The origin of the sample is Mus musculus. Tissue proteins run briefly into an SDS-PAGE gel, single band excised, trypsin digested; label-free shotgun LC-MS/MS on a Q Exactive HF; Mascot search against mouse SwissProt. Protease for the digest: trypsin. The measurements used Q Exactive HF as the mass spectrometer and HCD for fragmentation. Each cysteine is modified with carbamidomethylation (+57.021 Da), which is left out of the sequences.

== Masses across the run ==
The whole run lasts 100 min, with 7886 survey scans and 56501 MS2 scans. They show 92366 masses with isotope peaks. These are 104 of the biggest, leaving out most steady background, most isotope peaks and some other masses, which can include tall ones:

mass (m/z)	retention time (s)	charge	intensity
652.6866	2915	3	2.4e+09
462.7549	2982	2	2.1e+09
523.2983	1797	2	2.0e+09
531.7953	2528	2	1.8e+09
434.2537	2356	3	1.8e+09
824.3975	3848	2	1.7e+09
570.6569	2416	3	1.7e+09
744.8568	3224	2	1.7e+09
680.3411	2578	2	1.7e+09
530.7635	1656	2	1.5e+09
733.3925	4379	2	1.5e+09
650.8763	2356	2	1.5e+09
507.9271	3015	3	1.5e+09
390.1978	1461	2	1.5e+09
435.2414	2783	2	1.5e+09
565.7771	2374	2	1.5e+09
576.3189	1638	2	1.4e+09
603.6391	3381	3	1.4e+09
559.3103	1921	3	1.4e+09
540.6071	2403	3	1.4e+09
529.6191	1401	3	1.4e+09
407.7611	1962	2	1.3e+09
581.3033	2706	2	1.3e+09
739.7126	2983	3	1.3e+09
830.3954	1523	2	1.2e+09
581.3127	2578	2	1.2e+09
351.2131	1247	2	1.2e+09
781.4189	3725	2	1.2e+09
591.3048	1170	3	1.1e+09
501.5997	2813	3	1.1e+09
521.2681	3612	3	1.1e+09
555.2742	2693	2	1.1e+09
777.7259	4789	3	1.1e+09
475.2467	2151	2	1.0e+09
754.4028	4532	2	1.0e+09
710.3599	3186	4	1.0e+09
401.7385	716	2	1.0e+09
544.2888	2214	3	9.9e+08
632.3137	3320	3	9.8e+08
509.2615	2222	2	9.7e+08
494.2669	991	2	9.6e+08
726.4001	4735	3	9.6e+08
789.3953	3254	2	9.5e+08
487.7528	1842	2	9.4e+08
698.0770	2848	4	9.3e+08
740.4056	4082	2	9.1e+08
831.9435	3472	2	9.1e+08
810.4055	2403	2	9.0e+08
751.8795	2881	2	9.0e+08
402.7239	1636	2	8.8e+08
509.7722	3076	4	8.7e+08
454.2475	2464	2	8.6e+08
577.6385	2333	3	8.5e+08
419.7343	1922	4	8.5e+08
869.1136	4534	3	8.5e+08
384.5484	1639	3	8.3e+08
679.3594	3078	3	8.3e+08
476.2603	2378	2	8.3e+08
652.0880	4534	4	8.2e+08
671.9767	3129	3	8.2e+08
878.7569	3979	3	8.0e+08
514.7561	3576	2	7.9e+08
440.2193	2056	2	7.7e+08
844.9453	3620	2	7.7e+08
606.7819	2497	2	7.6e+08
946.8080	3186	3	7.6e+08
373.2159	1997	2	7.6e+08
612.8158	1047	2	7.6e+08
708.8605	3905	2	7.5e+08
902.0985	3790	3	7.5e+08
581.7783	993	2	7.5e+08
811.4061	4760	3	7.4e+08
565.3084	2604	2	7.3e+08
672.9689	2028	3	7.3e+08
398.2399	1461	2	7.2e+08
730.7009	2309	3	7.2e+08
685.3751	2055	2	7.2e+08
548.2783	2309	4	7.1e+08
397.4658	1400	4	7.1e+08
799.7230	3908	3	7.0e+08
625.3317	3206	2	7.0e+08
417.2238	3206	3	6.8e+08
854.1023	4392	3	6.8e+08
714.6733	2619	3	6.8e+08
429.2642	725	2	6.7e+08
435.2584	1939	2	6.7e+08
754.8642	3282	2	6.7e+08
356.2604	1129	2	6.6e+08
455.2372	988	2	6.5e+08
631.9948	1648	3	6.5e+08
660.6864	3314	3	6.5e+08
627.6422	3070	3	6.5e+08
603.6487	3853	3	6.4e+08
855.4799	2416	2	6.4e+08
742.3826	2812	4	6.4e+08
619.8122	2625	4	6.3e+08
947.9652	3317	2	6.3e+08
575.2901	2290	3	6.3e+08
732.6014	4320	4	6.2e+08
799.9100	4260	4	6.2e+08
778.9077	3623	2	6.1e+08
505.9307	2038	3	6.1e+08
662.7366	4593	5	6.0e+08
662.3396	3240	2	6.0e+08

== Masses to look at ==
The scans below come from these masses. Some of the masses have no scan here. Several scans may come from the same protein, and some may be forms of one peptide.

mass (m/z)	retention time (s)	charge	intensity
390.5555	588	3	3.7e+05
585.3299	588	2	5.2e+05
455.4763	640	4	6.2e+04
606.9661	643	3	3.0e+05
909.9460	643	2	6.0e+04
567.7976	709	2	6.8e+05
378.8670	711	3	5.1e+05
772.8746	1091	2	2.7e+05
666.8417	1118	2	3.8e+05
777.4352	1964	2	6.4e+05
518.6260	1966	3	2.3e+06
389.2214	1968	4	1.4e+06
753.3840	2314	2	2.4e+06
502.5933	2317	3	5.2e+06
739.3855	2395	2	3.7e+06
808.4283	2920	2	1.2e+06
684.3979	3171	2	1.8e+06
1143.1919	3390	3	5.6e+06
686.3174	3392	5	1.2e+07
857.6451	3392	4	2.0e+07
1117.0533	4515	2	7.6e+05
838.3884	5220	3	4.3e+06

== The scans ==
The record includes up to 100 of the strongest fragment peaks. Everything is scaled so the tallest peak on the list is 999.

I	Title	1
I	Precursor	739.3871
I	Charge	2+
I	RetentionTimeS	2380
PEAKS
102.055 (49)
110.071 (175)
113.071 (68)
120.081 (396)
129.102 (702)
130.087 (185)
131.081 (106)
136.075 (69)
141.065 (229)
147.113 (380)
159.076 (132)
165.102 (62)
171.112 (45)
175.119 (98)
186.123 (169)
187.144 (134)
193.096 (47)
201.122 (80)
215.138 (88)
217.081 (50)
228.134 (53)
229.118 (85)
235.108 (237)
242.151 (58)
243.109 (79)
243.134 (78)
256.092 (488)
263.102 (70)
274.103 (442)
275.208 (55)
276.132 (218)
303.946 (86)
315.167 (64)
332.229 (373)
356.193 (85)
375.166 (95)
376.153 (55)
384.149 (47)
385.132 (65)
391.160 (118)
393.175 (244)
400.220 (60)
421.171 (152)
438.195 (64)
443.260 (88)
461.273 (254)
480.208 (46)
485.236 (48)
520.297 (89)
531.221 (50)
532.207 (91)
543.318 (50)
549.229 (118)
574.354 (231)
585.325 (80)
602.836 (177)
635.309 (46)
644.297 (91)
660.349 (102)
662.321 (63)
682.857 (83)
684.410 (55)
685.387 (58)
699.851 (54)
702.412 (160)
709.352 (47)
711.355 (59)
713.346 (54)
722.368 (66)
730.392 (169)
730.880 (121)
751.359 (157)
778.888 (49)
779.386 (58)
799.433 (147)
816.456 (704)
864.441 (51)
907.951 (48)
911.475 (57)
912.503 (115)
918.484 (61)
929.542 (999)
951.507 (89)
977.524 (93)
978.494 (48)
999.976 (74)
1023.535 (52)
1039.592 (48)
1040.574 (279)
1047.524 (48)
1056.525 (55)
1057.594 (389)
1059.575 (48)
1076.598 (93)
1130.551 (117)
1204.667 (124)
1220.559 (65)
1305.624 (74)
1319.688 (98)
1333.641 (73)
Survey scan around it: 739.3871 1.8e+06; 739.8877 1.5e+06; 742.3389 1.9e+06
Identified fragments:
imm. E	102.06
imm. F	120.08
y1-H2O	129.10
y1-NH3	130.09
a2	131.08
b2-H2O	141.07
y1	147.11
b2	159.08
internal-GK	186.12
internal-LE-CO	215.14
internal-TD	217.08
internal-LN	228.13
internal-DF-CO	235.11
internal-QL	242.15
internal-NQ	243.11
internal-LE	243.13
b3-H2O	256.09
internal-DF	263.10
b3	274.10
y2	275.21
internal-FQ	276.13
internal-EGK	315.17
y3	332.23
internal-QLN	356.19
internal-DFQ	391.16
a4	393.18
y7-NH3++	400.22
b4	421.17
y4-H2O	443.26
y4	461.27
internal-NQLE	485.24
y9-H2O++	520.30
b5-H2O	531.22
b5-NH3	532.21
b5	549.23
y5	574.35
y10++	602.84
b6-H2O	644.30
y11++	660.35
y6-NH3	685.39
y6	702.41
y7-NH3	799.43
y7	816.46
y8	929.54
y9-H2O	1039.59
y9-NH3	1040.57
y9	1057.59
y10	1204.67
y11	1319.69
First choice: GTDFQLNQLEGKK
Posterior probability: 99%

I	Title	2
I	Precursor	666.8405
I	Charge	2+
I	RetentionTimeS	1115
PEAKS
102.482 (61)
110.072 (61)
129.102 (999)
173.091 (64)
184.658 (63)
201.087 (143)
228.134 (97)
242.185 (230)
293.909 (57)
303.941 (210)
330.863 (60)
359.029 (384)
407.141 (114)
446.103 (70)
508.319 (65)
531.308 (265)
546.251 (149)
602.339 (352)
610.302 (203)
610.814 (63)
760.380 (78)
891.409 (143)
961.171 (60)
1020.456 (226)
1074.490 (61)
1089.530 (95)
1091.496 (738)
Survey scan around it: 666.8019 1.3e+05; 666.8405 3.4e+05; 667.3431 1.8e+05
Identified fragments:
y1-H2O	129.10
internal-AE-CO	173.09
internal-AE	201.09
b2	242.19
y4	531.31
y9++	546.25
y10++	610.30
y6	760.38
y7	891.41
y8	1020.46
b9	1089.53
y9	1091.50
First choice: LKAEMNDMRPK
Posterior probability: 99%

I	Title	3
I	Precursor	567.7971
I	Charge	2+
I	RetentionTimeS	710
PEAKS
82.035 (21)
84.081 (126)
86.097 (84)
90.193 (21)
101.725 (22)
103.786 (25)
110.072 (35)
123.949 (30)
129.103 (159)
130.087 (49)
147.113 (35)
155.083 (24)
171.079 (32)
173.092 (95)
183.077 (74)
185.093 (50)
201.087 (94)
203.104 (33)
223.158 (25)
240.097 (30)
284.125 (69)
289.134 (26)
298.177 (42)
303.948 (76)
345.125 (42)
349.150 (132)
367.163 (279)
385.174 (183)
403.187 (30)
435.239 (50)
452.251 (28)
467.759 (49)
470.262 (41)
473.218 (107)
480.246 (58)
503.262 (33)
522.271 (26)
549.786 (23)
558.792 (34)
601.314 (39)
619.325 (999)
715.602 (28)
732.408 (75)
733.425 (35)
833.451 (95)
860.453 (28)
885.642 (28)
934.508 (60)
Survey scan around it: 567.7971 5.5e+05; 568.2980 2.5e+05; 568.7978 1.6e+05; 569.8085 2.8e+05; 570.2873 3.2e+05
Identified fragments:
imm. K-NH3	84.08
imm. L/I	86.10
y1-H2O	129.10
y1-NH3	130.09
y1	147.11
a2	173.09
b2-H2O	183.08
internal-PS	185.09
b2	201.09
internal-TT	203.10
b3-H2O	284.13
internal-CK	289.13
internal-IPS	298.18
internal-PSC	345.13
b4-H2O	385.17
b4	403.19
y3	435.24
y8++	467.76
internal-PSCK	473.22
y4	522.27
precursor-H2O++	558.79
y5-H2O	601.31
y5	619.33
y6	732.41
y7	833.45
y8	934.51
First choice: EATTIPSCKK
Posterior probability: 99%

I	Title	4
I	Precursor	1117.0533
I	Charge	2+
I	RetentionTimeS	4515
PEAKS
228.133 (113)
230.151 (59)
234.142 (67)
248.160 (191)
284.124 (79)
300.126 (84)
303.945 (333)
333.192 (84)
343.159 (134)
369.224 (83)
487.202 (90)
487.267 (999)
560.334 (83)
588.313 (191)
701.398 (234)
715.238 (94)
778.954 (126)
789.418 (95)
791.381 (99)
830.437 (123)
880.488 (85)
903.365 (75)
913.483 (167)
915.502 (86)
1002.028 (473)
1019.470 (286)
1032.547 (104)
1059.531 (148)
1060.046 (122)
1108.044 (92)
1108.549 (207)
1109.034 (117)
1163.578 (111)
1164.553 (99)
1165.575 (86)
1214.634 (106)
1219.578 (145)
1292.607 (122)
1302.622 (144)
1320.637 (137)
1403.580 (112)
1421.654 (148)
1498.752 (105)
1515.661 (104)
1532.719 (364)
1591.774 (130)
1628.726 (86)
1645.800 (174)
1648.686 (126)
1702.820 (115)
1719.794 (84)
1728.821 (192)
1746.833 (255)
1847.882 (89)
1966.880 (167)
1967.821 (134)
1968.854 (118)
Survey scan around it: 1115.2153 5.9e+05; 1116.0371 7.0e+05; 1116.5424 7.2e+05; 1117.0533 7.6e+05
Identified fragments:
y2	333.19
y4	487.27
y5	588.31
y6	701.40
b6	791.38
y8	913.48
y17++	1002.03
b8	1019.47
y18++	1059.53
precursor-H2O++	1108.04
precursor-NH3++	1108.55
y11	1214.63
b10	1219.58
b11-H2O	1302.62
b11	1320.64
b13	1532.72
b14	1645.80
b15-H2O	1728.82
b15	1746.83
First choice: DDFRKELDSITPDITPGWK
Posterior probability: 90%

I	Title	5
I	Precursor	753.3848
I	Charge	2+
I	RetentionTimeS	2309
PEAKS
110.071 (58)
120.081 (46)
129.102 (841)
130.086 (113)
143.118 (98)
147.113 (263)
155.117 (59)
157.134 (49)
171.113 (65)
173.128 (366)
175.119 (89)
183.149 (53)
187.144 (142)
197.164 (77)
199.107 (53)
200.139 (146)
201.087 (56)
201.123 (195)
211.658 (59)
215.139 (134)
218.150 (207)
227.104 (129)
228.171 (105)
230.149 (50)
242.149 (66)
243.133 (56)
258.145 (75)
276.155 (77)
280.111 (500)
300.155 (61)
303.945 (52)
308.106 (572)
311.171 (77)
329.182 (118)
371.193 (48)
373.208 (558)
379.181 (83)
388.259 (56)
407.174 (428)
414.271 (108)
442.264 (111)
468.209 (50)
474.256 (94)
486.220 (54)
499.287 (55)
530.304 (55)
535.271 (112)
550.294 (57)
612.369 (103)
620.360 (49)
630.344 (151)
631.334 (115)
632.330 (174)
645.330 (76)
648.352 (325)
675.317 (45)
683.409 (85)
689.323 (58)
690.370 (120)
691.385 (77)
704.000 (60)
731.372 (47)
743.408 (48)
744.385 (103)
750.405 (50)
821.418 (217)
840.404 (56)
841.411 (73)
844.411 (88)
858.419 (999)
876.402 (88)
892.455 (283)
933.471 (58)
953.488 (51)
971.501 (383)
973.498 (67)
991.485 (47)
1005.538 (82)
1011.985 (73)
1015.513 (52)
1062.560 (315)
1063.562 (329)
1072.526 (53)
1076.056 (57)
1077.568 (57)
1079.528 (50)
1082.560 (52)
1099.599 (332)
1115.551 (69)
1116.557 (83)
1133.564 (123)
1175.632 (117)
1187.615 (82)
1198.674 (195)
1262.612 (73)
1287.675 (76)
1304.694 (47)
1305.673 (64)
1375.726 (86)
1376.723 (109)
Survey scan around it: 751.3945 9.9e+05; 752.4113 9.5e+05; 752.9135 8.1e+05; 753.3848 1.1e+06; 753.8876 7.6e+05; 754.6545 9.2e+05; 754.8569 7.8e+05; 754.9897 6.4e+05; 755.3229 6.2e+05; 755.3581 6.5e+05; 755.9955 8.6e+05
Identified fragments:
imm. F	120.08
y1-H2O	129.10
y1-NH3	130.09
y1	147.11
internal-TP-CO	171.11
internal-TP	199.11
internal-PE	227.10
internal-VK	228.17
y2-H2O	258.15
y2	276.16
a2	280.11
internal-TTP	300.16
b2	308.11
y3	373.21
a3	379.18
b3	407.17
y4	474.26
internal-PEGTT	486.22
b4	535.27
a5	620.36
b5-H2O	630.34
y6	632.33
b5	648.35
precursor-H2O++	744.39
y8-H2O	840.40
y8	858.42
y9-H2O	953.49
y9	971.50
y10	1099.60
b10-H2O	1115.55
b10-H2O iso1	1116.56
b10	1133.56
y11	1198.67
First choice: CFVKLPEGTTPEK
Posterior probability: 99%
Probable second peptide in the scan: KAEIGIAMGSGTAVAK (2+, m/z 752.41): b2 200.14, y2 218.15, b3 329.18, b4 442.26, b5 499.29, b6 612.37, b7 683.41, y9 821.42, y10 892.46, y11 1005.54, y12 1062.56, y14 1304.69, y15 1375.73

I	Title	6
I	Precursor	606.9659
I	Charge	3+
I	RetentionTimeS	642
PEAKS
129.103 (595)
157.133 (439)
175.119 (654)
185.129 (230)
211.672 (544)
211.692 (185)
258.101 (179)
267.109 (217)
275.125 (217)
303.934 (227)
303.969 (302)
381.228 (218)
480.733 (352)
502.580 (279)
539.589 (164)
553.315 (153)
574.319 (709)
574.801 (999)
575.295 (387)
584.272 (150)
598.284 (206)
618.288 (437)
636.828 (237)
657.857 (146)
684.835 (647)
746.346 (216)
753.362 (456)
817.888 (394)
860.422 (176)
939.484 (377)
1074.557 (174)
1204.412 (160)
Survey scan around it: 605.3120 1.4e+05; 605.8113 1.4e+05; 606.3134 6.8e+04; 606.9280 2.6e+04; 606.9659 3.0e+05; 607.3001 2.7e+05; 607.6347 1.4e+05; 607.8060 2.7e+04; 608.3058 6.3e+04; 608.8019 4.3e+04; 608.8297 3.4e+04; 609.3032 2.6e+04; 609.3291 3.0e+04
Identified fragments:
a2	157.13
y1	175.12
b2	185.13
b8++	480.73
y12+++	502.58
y5	618.29
b11++	636.83
y11++	684.84
y6	746.35
y12++	753.36
y13++	817.89
First choice: ALEHHRSEIQAEQDR
Posterior probability: 99%

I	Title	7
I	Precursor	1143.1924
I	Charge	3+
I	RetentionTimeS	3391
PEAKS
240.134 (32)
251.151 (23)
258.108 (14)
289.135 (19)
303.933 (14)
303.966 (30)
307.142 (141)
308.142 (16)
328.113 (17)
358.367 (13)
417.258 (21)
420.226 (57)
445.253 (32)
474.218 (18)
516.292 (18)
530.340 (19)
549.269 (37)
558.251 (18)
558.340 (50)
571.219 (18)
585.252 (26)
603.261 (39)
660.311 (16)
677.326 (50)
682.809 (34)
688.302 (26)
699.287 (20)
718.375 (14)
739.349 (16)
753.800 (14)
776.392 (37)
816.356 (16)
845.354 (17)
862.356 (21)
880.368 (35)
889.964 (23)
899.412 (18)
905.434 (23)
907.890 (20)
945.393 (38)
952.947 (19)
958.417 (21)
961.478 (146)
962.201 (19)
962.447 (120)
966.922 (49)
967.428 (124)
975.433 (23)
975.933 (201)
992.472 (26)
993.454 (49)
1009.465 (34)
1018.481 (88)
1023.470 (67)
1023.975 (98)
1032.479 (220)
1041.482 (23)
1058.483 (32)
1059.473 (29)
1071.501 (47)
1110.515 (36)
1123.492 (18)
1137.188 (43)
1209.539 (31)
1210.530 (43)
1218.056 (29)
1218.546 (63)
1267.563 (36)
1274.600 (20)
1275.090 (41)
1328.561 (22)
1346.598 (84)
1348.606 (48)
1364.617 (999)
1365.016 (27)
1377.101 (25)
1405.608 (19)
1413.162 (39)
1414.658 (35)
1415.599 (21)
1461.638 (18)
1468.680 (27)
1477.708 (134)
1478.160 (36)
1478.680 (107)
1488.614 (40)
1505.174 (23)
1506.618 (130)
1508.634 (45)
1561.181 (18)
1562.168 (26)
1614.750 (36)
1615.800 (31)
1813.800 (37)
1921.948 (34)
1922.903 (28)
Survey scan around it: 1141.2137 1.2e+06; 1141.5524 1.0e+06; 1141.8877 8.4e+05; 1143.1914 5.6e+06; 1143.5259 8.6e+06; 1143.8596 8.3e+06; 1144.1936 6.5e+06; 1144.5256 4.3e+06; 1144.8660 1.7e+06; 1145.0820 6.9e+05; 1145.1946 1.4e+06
Identified fragments:
internal-LH	251.15
internal-QE	258.11
y2-H2O	289.14
y2	307.14
b3-H2O	328.11
y3	420.23
internal-PPLH	445.25
b4	474.22
y4	549.27
internal-PPLHI	558.34
b5-H2O	585.25
b5	603.26
y5-NH3	660.31
y5	677.33
y12++	682.81
b6-H2O	699.29
y13++	739.35
b12++	753.80
y6	776.39
b7-H2O	862.36
b7	880.37
y7	905.43
y17++	961.48
b16-H2O++	966.92
b16-NH3++	967.43
b8-H2O	975.43
b16++	975.93
y8	992.47
b8	993.45
b17-H2O++	1023.47
b17-NH3++	1023.98
b17++	1032.48
y18++	1041.48
y9	1123.49
precursor-H2O+++	1137.19
b10	1209.54
y10	1210.53
y21++	1218.06
b21++	1218.55
y11	1267.56
y22++	1274.60
b11-H2O	1328.56
b11	1346.60
y12	1364.62
y24++	1413.16
y25-H2O++	1468.68
y13	1477.71
b12-H2O	1488.61
b12	1506.62
y14	1614.75
b15	1813.80
y17	1921.95
First choice: ESEKENYLSEHCPPLHIPGSMSEVQELCK
Posterior probability: 99%

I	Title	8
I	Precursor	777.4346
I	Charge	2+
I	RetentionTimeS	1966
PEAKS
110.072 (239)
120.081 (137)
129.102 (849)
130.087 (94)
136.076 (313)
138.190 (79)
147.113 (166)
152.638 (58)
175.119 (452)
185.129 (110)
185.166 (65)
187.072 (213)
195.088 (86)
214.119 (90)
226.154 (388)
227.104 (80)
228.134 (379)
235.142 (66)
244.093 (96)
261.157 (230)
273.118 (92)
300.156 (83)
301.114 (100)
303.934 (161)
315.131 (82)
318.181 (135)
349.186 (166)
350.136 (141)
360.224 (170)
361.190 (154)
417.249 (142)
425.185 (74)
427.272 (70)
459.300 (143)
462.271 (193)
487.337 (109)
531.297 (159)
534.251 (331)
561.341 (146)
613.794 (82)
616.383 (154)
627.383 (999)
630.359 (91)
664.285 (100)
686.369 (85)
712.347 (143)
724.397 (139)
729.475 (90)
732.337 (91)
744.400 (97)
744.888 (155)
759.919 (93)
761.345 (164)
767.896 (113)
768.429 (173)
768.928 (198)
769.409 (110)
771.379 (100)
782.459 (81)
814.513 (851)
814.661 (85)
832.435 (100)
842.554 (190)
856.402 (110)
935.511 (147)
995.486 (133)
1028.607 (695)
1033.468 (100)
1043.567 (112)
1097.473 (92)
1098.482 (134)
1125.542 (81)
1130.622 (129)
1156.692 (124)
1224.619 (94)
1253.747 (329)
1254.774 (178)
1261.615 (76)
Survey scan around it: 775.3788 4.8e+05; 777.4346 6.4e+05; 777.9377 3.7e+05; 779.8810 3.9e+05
Identified fragments:
y1	175.12
internal-GGE	244.09
a4	273.12
internal-GEL	300.16
b4	301.11
y4	487.34
y5	616.38
y11++	627.38
y6	729.48
precursor-H2O++	768.43
precursor-NH3++	768.93
y7	842.55
y9	1028.61
y10	1156.69
y11	1253.75
First choice: GGGEPKGELLEAIKR
Posterior probability: 99%

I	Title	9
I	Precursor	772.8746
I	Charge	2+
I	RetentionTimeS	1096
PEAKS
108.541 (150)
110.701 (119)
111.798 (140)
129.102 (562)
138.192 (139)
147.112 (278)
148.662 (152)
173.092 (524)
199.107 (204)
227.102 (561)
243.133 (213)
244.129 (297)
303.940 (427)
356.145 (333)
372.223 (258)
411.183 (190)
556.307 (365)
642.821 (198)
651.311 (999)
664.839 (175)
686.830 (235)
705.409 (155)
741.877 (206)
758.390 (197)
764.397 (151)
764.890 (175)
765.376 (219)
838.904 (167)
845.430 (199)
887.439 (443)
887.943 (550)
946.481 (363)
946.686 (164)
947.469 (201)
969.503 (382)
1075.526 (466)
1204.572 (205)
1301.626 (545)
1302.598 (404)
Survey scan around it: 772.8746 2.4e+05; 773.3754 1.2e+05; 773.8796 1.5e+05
Identified fragments:
y1-H2O	129.10
y1	147.11
b2	173.09
internal-TP	199.11
internal-PE	227.10
b3	244.13
internal-PEE	356.15
y3	372.22
y5	556.31
y12++	651.31
y13++	686.83
y8	845.43
y9	946.48
y10	1075.53
y11	1204.57
y12	1301.63
First choice: TAAPEETSTTPSPQK
Posterior probability: 99%

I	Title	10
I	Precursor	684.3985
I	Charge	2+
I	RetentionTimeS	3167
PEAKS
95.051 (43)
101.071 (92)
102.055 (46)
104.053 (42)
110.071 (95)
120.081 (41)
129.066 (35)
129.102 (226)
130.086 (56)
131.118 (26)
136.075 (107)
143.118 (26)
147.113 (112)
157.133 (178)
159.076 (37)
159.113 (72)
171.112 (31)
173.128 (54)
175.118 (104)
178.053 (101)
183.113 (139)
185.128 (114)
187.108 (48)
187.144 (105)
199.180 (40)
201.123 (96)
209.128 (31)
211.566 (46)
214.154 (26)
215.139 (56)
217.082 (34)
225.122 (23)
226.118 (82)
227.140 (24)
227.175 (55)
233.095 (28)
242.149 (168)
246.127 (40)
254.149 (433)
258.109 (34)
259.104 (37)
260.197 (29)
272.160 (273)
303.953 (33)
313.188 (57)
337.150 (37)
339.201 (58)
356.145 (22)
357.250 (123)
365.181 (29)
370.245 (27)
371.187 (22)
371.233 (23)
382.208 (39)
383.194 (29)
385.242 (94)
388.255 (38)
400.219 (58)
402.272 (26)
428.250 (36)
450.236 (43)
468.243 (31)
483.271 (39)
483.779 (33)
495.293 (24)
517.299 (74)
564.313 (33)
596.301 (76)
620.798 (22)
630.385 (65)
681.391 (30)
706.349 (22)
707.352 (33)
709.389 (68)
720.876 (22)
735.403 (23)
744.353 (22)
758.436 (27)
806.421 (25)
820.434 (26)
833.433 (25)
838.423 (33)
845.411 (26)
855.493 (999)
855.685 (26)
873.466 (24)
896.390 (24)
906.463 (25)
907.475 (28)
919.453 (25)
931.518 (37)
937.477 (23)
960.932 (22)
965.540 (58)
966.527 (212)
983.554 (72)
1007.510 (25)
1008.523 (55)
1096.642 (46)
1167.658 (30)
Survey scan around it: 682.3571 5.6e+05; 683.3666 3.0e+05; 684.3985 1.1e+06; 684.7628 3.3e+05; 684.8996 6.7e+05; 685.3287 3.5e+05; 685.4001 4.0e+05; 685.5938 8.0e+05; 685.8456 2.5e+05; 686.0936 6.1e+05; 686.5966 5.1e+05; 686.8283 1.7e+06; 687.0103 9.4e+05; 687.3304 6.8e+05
Identified fragments:
imm. Q	101.07
imm. E	102.06
y1-H2O	129.10
y1-NH3	130.09
y1	147.11
internal-AL-CO	157.13
internal-SA	159.08
a2	173.13
b2-H2O	183.11
internal-AL	185.13
b2	201.12
internal-LQ-CO	214.15
internal-QP	226.12
internal-LQ	242.15
b3-H2O	254.15
internal-EQ	258.11
y2	260.20
b3	272.16
internal-ALQ	313.19
internal-LQP	339.20
a4	357.25
y3-H2O	370.25
y3-NH3	371.23
b4	385.24
y3	388.26
internal-SALQ	400.22
y7++	428.25
internal-PQIE	468.24
y8-H2O++	483.27
b5-H2O	495.29
y4	517.30
internal-PQIEQ	596.30
y5	630.39
internal-PQIEQL	709.39
y6	758.44
y7	855.49
y8-H2O	965.54
y8-NH3	966.53
y8	983.55
y9	1096.64
y10	1167.66
First choice: LSALQPQIEQLK
Posterior probability: 99%

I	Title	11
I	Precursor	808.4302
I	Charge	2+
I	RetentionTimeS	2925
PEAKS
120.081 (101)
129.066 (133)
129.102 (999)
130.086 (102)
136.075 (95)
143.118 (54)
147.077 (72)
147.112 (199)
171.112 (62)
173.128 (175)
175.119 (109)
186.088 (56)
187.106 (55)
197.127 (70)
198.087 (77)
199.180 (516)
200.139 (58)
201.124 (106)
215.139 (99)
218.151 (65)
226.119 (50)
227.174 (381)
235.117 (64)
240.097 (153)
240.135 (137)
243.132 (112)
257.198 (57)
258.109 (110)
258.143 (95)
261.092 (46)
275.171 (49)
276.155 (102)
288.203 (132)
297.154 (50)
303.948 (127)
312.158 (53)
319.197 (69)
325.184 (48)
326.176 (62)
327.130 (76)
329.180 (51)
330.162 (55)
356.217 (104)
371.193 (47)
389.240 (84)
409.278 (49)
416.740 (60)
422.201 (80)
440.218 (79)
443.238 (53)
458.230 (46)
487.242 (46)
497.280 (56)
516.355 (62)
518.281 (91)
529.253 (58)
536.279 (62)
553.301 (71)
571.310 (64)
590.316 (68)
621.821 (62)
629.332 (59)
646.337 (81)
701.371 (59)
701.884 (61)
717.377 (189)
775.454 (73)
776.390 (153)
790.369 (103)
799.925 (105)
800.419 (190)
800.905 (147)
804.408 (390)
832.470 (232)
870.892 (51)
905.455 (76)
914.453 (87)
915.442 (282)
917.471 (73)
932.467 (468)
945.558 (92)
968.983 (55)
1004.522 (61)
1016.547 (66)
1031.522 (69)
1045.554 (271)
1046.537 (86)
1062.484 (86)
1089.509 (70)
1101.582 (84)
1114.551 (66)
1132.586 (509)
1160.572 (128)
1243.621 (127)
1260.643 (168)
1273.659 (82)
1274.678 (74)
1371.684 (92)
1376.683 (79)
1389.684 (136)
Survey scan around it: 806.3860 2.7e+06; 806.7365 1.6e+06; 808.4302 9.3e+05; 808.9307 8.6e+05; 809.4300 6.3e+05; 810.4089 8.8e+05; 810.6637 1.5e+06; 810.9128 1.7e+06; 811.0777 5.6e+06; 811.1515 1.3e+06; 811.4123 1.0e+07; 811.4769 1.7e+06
Identified fragments:
y1-H2O	129.10
y1-NH3	130.09
y1	147.11
internal-SI-CO	173.13
a2	199.18
internal-SI	201.12
internal-LE-CO	215.14
b2	227.17
internal-EQ-H2O	240.10
internal-LE	243.13
internal-EQ	258.11
y2-H2O	258.14
y2	276.16
internal-QSI	329.18
b3	356.22
internal-LEQ	371.19
y3	389.24
y4	518.28
b5-H2O	553.30
b5	571.31
y11-H2O++	621.82
y5	646.34
y6	717.38
y7	804.41
y8-H2O	914.45
y8-NH3	915.44
y8	932.47
y9	1045.55
y10	1132.59
y11-NH3	1243.62
y11	1260.64
y12-H2O	1371.68
y12	1389.68
First choice: LLEQSIQSAQEIEK
Posterior probability: 99%

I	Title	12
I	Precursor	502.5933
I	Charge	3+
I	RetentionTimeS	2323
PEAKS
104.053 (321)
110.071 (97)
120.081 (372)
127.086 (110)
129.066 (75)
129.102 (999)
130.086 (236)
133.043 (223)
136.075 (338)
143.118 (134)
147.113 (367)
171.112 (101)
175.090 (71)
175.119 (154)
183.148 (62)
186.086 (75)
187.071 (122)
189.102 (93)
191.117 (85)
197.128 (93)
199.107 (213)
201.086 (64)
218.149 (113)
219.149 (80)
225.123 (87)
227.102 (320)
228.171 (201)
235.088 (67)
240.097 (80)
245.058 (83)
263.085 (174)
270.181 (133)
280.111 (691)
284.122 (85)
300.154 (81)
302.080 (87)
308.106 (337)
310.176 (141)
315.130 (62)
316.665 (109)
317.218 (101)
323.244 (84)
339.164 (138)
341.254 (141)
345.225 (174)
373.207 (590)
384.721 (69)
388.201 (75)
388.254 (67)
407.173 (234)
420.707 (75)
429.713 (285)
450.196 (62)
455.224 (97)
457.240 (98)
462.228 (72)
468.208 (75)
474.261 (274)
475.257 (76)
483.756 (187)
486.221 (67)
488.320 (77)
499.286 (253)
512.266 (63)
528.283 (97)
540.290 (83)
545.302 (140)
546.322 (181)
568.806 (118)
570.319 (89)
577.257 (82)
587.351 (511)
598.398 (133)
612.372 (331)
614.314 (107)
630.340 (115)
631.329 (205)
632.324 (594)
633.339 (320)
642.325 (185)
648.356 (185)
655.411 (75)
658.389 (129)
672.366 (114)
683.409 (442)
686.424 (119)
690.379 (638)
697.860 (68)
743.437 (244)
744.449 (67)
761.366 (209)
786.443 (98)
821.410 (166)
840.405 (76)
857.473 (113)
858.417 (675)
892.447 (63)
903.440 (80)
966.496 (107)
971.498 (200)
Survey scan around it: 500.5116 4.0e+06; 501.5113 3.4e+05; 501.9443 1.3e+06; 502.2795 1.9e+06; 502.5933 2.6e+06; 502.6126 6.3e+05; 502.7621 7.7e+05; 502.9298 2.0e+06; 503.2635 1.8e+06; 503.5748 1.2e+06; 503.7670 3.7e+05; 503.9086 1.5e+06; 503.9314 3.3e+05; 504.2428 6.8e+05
Same neutral mass as scan 5, at another charge and at about the same time. The peaks in common include scan 5's b2, b3, b5, y1, y3, y6, y8 and y9.
Identified fragments:
imm. F	120.08
y1-H2O	129.10
y1-NH3	130.09
a1	133.04
y1	147.11
a2	280.11
internal-PEG	284.12
internal-TTP	300.15
b2	308.11
y6++	316.67
internal-VKL	341.25
y3	373.21
b3	407.17
y8-H2O++	420.71
y8++	429.71
internal-PEGTT	486.22
internal-FVKL	488.32
y6-H2O	614.31
b5-H2O	630.34
b5-NH3	631.33
y6	632.32
b5	648.36
y7	761.37
y8-H2O	840.41
y8	858.42
y9	971.50
First choice: CFVKLPEGTTPEK
Posterior probability: 99%

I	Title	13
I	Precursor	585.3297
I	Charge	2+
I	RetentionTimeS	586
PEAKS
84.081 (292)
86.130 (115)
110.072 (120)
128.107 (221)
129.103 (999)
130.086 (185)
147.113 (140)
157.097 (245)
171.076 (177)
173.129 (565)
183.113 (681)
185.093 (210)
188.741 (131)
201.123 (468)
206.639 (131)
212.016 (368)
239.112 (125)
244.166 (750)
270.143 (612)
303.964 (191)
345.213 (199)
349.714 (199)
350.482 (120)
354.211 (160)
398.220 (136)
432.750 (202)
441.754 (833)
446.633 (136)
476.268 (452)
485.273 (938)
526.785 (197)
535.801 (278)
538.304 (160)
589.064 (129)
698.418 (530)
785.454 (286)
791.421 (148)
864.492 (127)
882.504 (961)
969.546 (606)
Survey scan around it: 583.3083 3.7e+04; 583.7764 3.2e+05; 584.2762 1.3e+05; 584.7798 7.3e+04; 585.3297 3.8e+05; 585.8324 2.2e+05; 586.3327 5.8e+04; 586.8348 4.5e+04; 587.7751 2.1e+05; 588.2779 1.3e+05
Identified fragments:
imm. K-NH3	84.08
y1-H2O	129.10
y1-NH3	130.09
y1	147.11
internal-SP-CO	157.10
a2	173.13
b2-H2O	183.11
internal-SP	185.09
b2	201.12
y2	244.17
b3-H2O	270.14
y3	345.21
y6++	349.71
internal-PQK	354.21
y8-H2O++	432.75
y8++	441.75
y9-H2O++	476.27
y9++	485.27
y10-H2O++	526.79
y10++	535.80
y6	698.42
y7	785.45
y8-H2O	864.49
y8	882.50
y9	969.55
First choice: VTSPSPQKTPK
Posterior probability: 99%

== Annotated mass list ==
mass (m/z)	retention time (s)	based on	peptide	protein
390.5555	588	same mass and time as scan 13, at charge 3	VTSPSPQKTPK	Naca
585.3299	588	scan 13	VTSPSPQKTPK	Naca
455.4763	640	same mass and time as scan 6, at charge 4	ALEHHRSEIQAEQDR	Immt
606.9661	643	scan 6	ALEHHRSEIQAEQDR	Immt
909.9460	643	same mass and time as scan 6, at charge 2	ALEHHRSEIQAEQDR	Immt
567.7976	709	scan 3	EATTIPSCKK	Naca
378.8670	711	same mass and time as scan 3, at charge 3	EATTIPSCKK	Naca
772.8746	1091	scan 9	TAAPEETSTTPSPQK	Naca
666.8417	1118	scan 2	LKAEMNDMRPK	Dmd
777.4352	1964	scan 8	GGGEPKGELLEAIKR	Sod2
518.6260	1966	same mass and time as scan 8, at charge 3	GGGEPKGELLEAIKR	Sod2
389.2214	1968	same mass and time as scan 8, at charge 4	GGGEPKGELLEAIKR	Sod2
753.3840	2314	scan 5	CFVKLPEGTTPEK	Tf
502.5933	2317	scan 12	CFVKLPEGTTPEK	Tf
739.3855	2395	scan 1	GTDFQLNQLEGKK	Tf
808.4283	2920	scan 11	LLEQSIQSAQEIEK	Dmd
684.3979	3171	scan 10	LSALQPQIEQLK	Dmd
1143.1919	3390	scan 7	ESEKENYLSEHCPPLHIPGSMSEVQELCK	Tnni2
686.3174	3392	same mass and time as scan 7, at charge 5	ESEKENYLSEHCPPLHIPGSMSEVQELCK	Tnni2
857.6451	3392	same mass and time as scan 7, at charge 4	ESEKENYLSEHCPPLHIPGSMSEVQELCK	Tnni2
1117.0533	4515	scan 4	DDFRKELDSITPDITPGWK	Immt
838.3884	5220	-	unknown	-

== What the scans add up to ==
- Scans 1, 5 and 12: 2 peptides of Serotransferrin (Tf, Q921I1). These scans cover residues 123-135 and 655-667 of its 697 residues.
- Scans 2, 10 and 11: 3 peptides of Dystrophin (Dmd, P11531). These scans cover residues 882-893, 1366-1379 and 1722-1732 of its 3678 residues.
- Scans 3, 9 and 13: 3 peptides of Nascent polypeptide-associated complex subunit alpha, muscle-specific form (Naca, P70670). These scans cover residues 894-904, 1292-1306 and 1671-1680 of its 2187 residues.
- Scans 4 and 6: 2 peptides of MICOS complex subunit Mic60 (Immt, Q8CAQ8). These scans cover residues 366-384 and 451-465 of its 757 residues.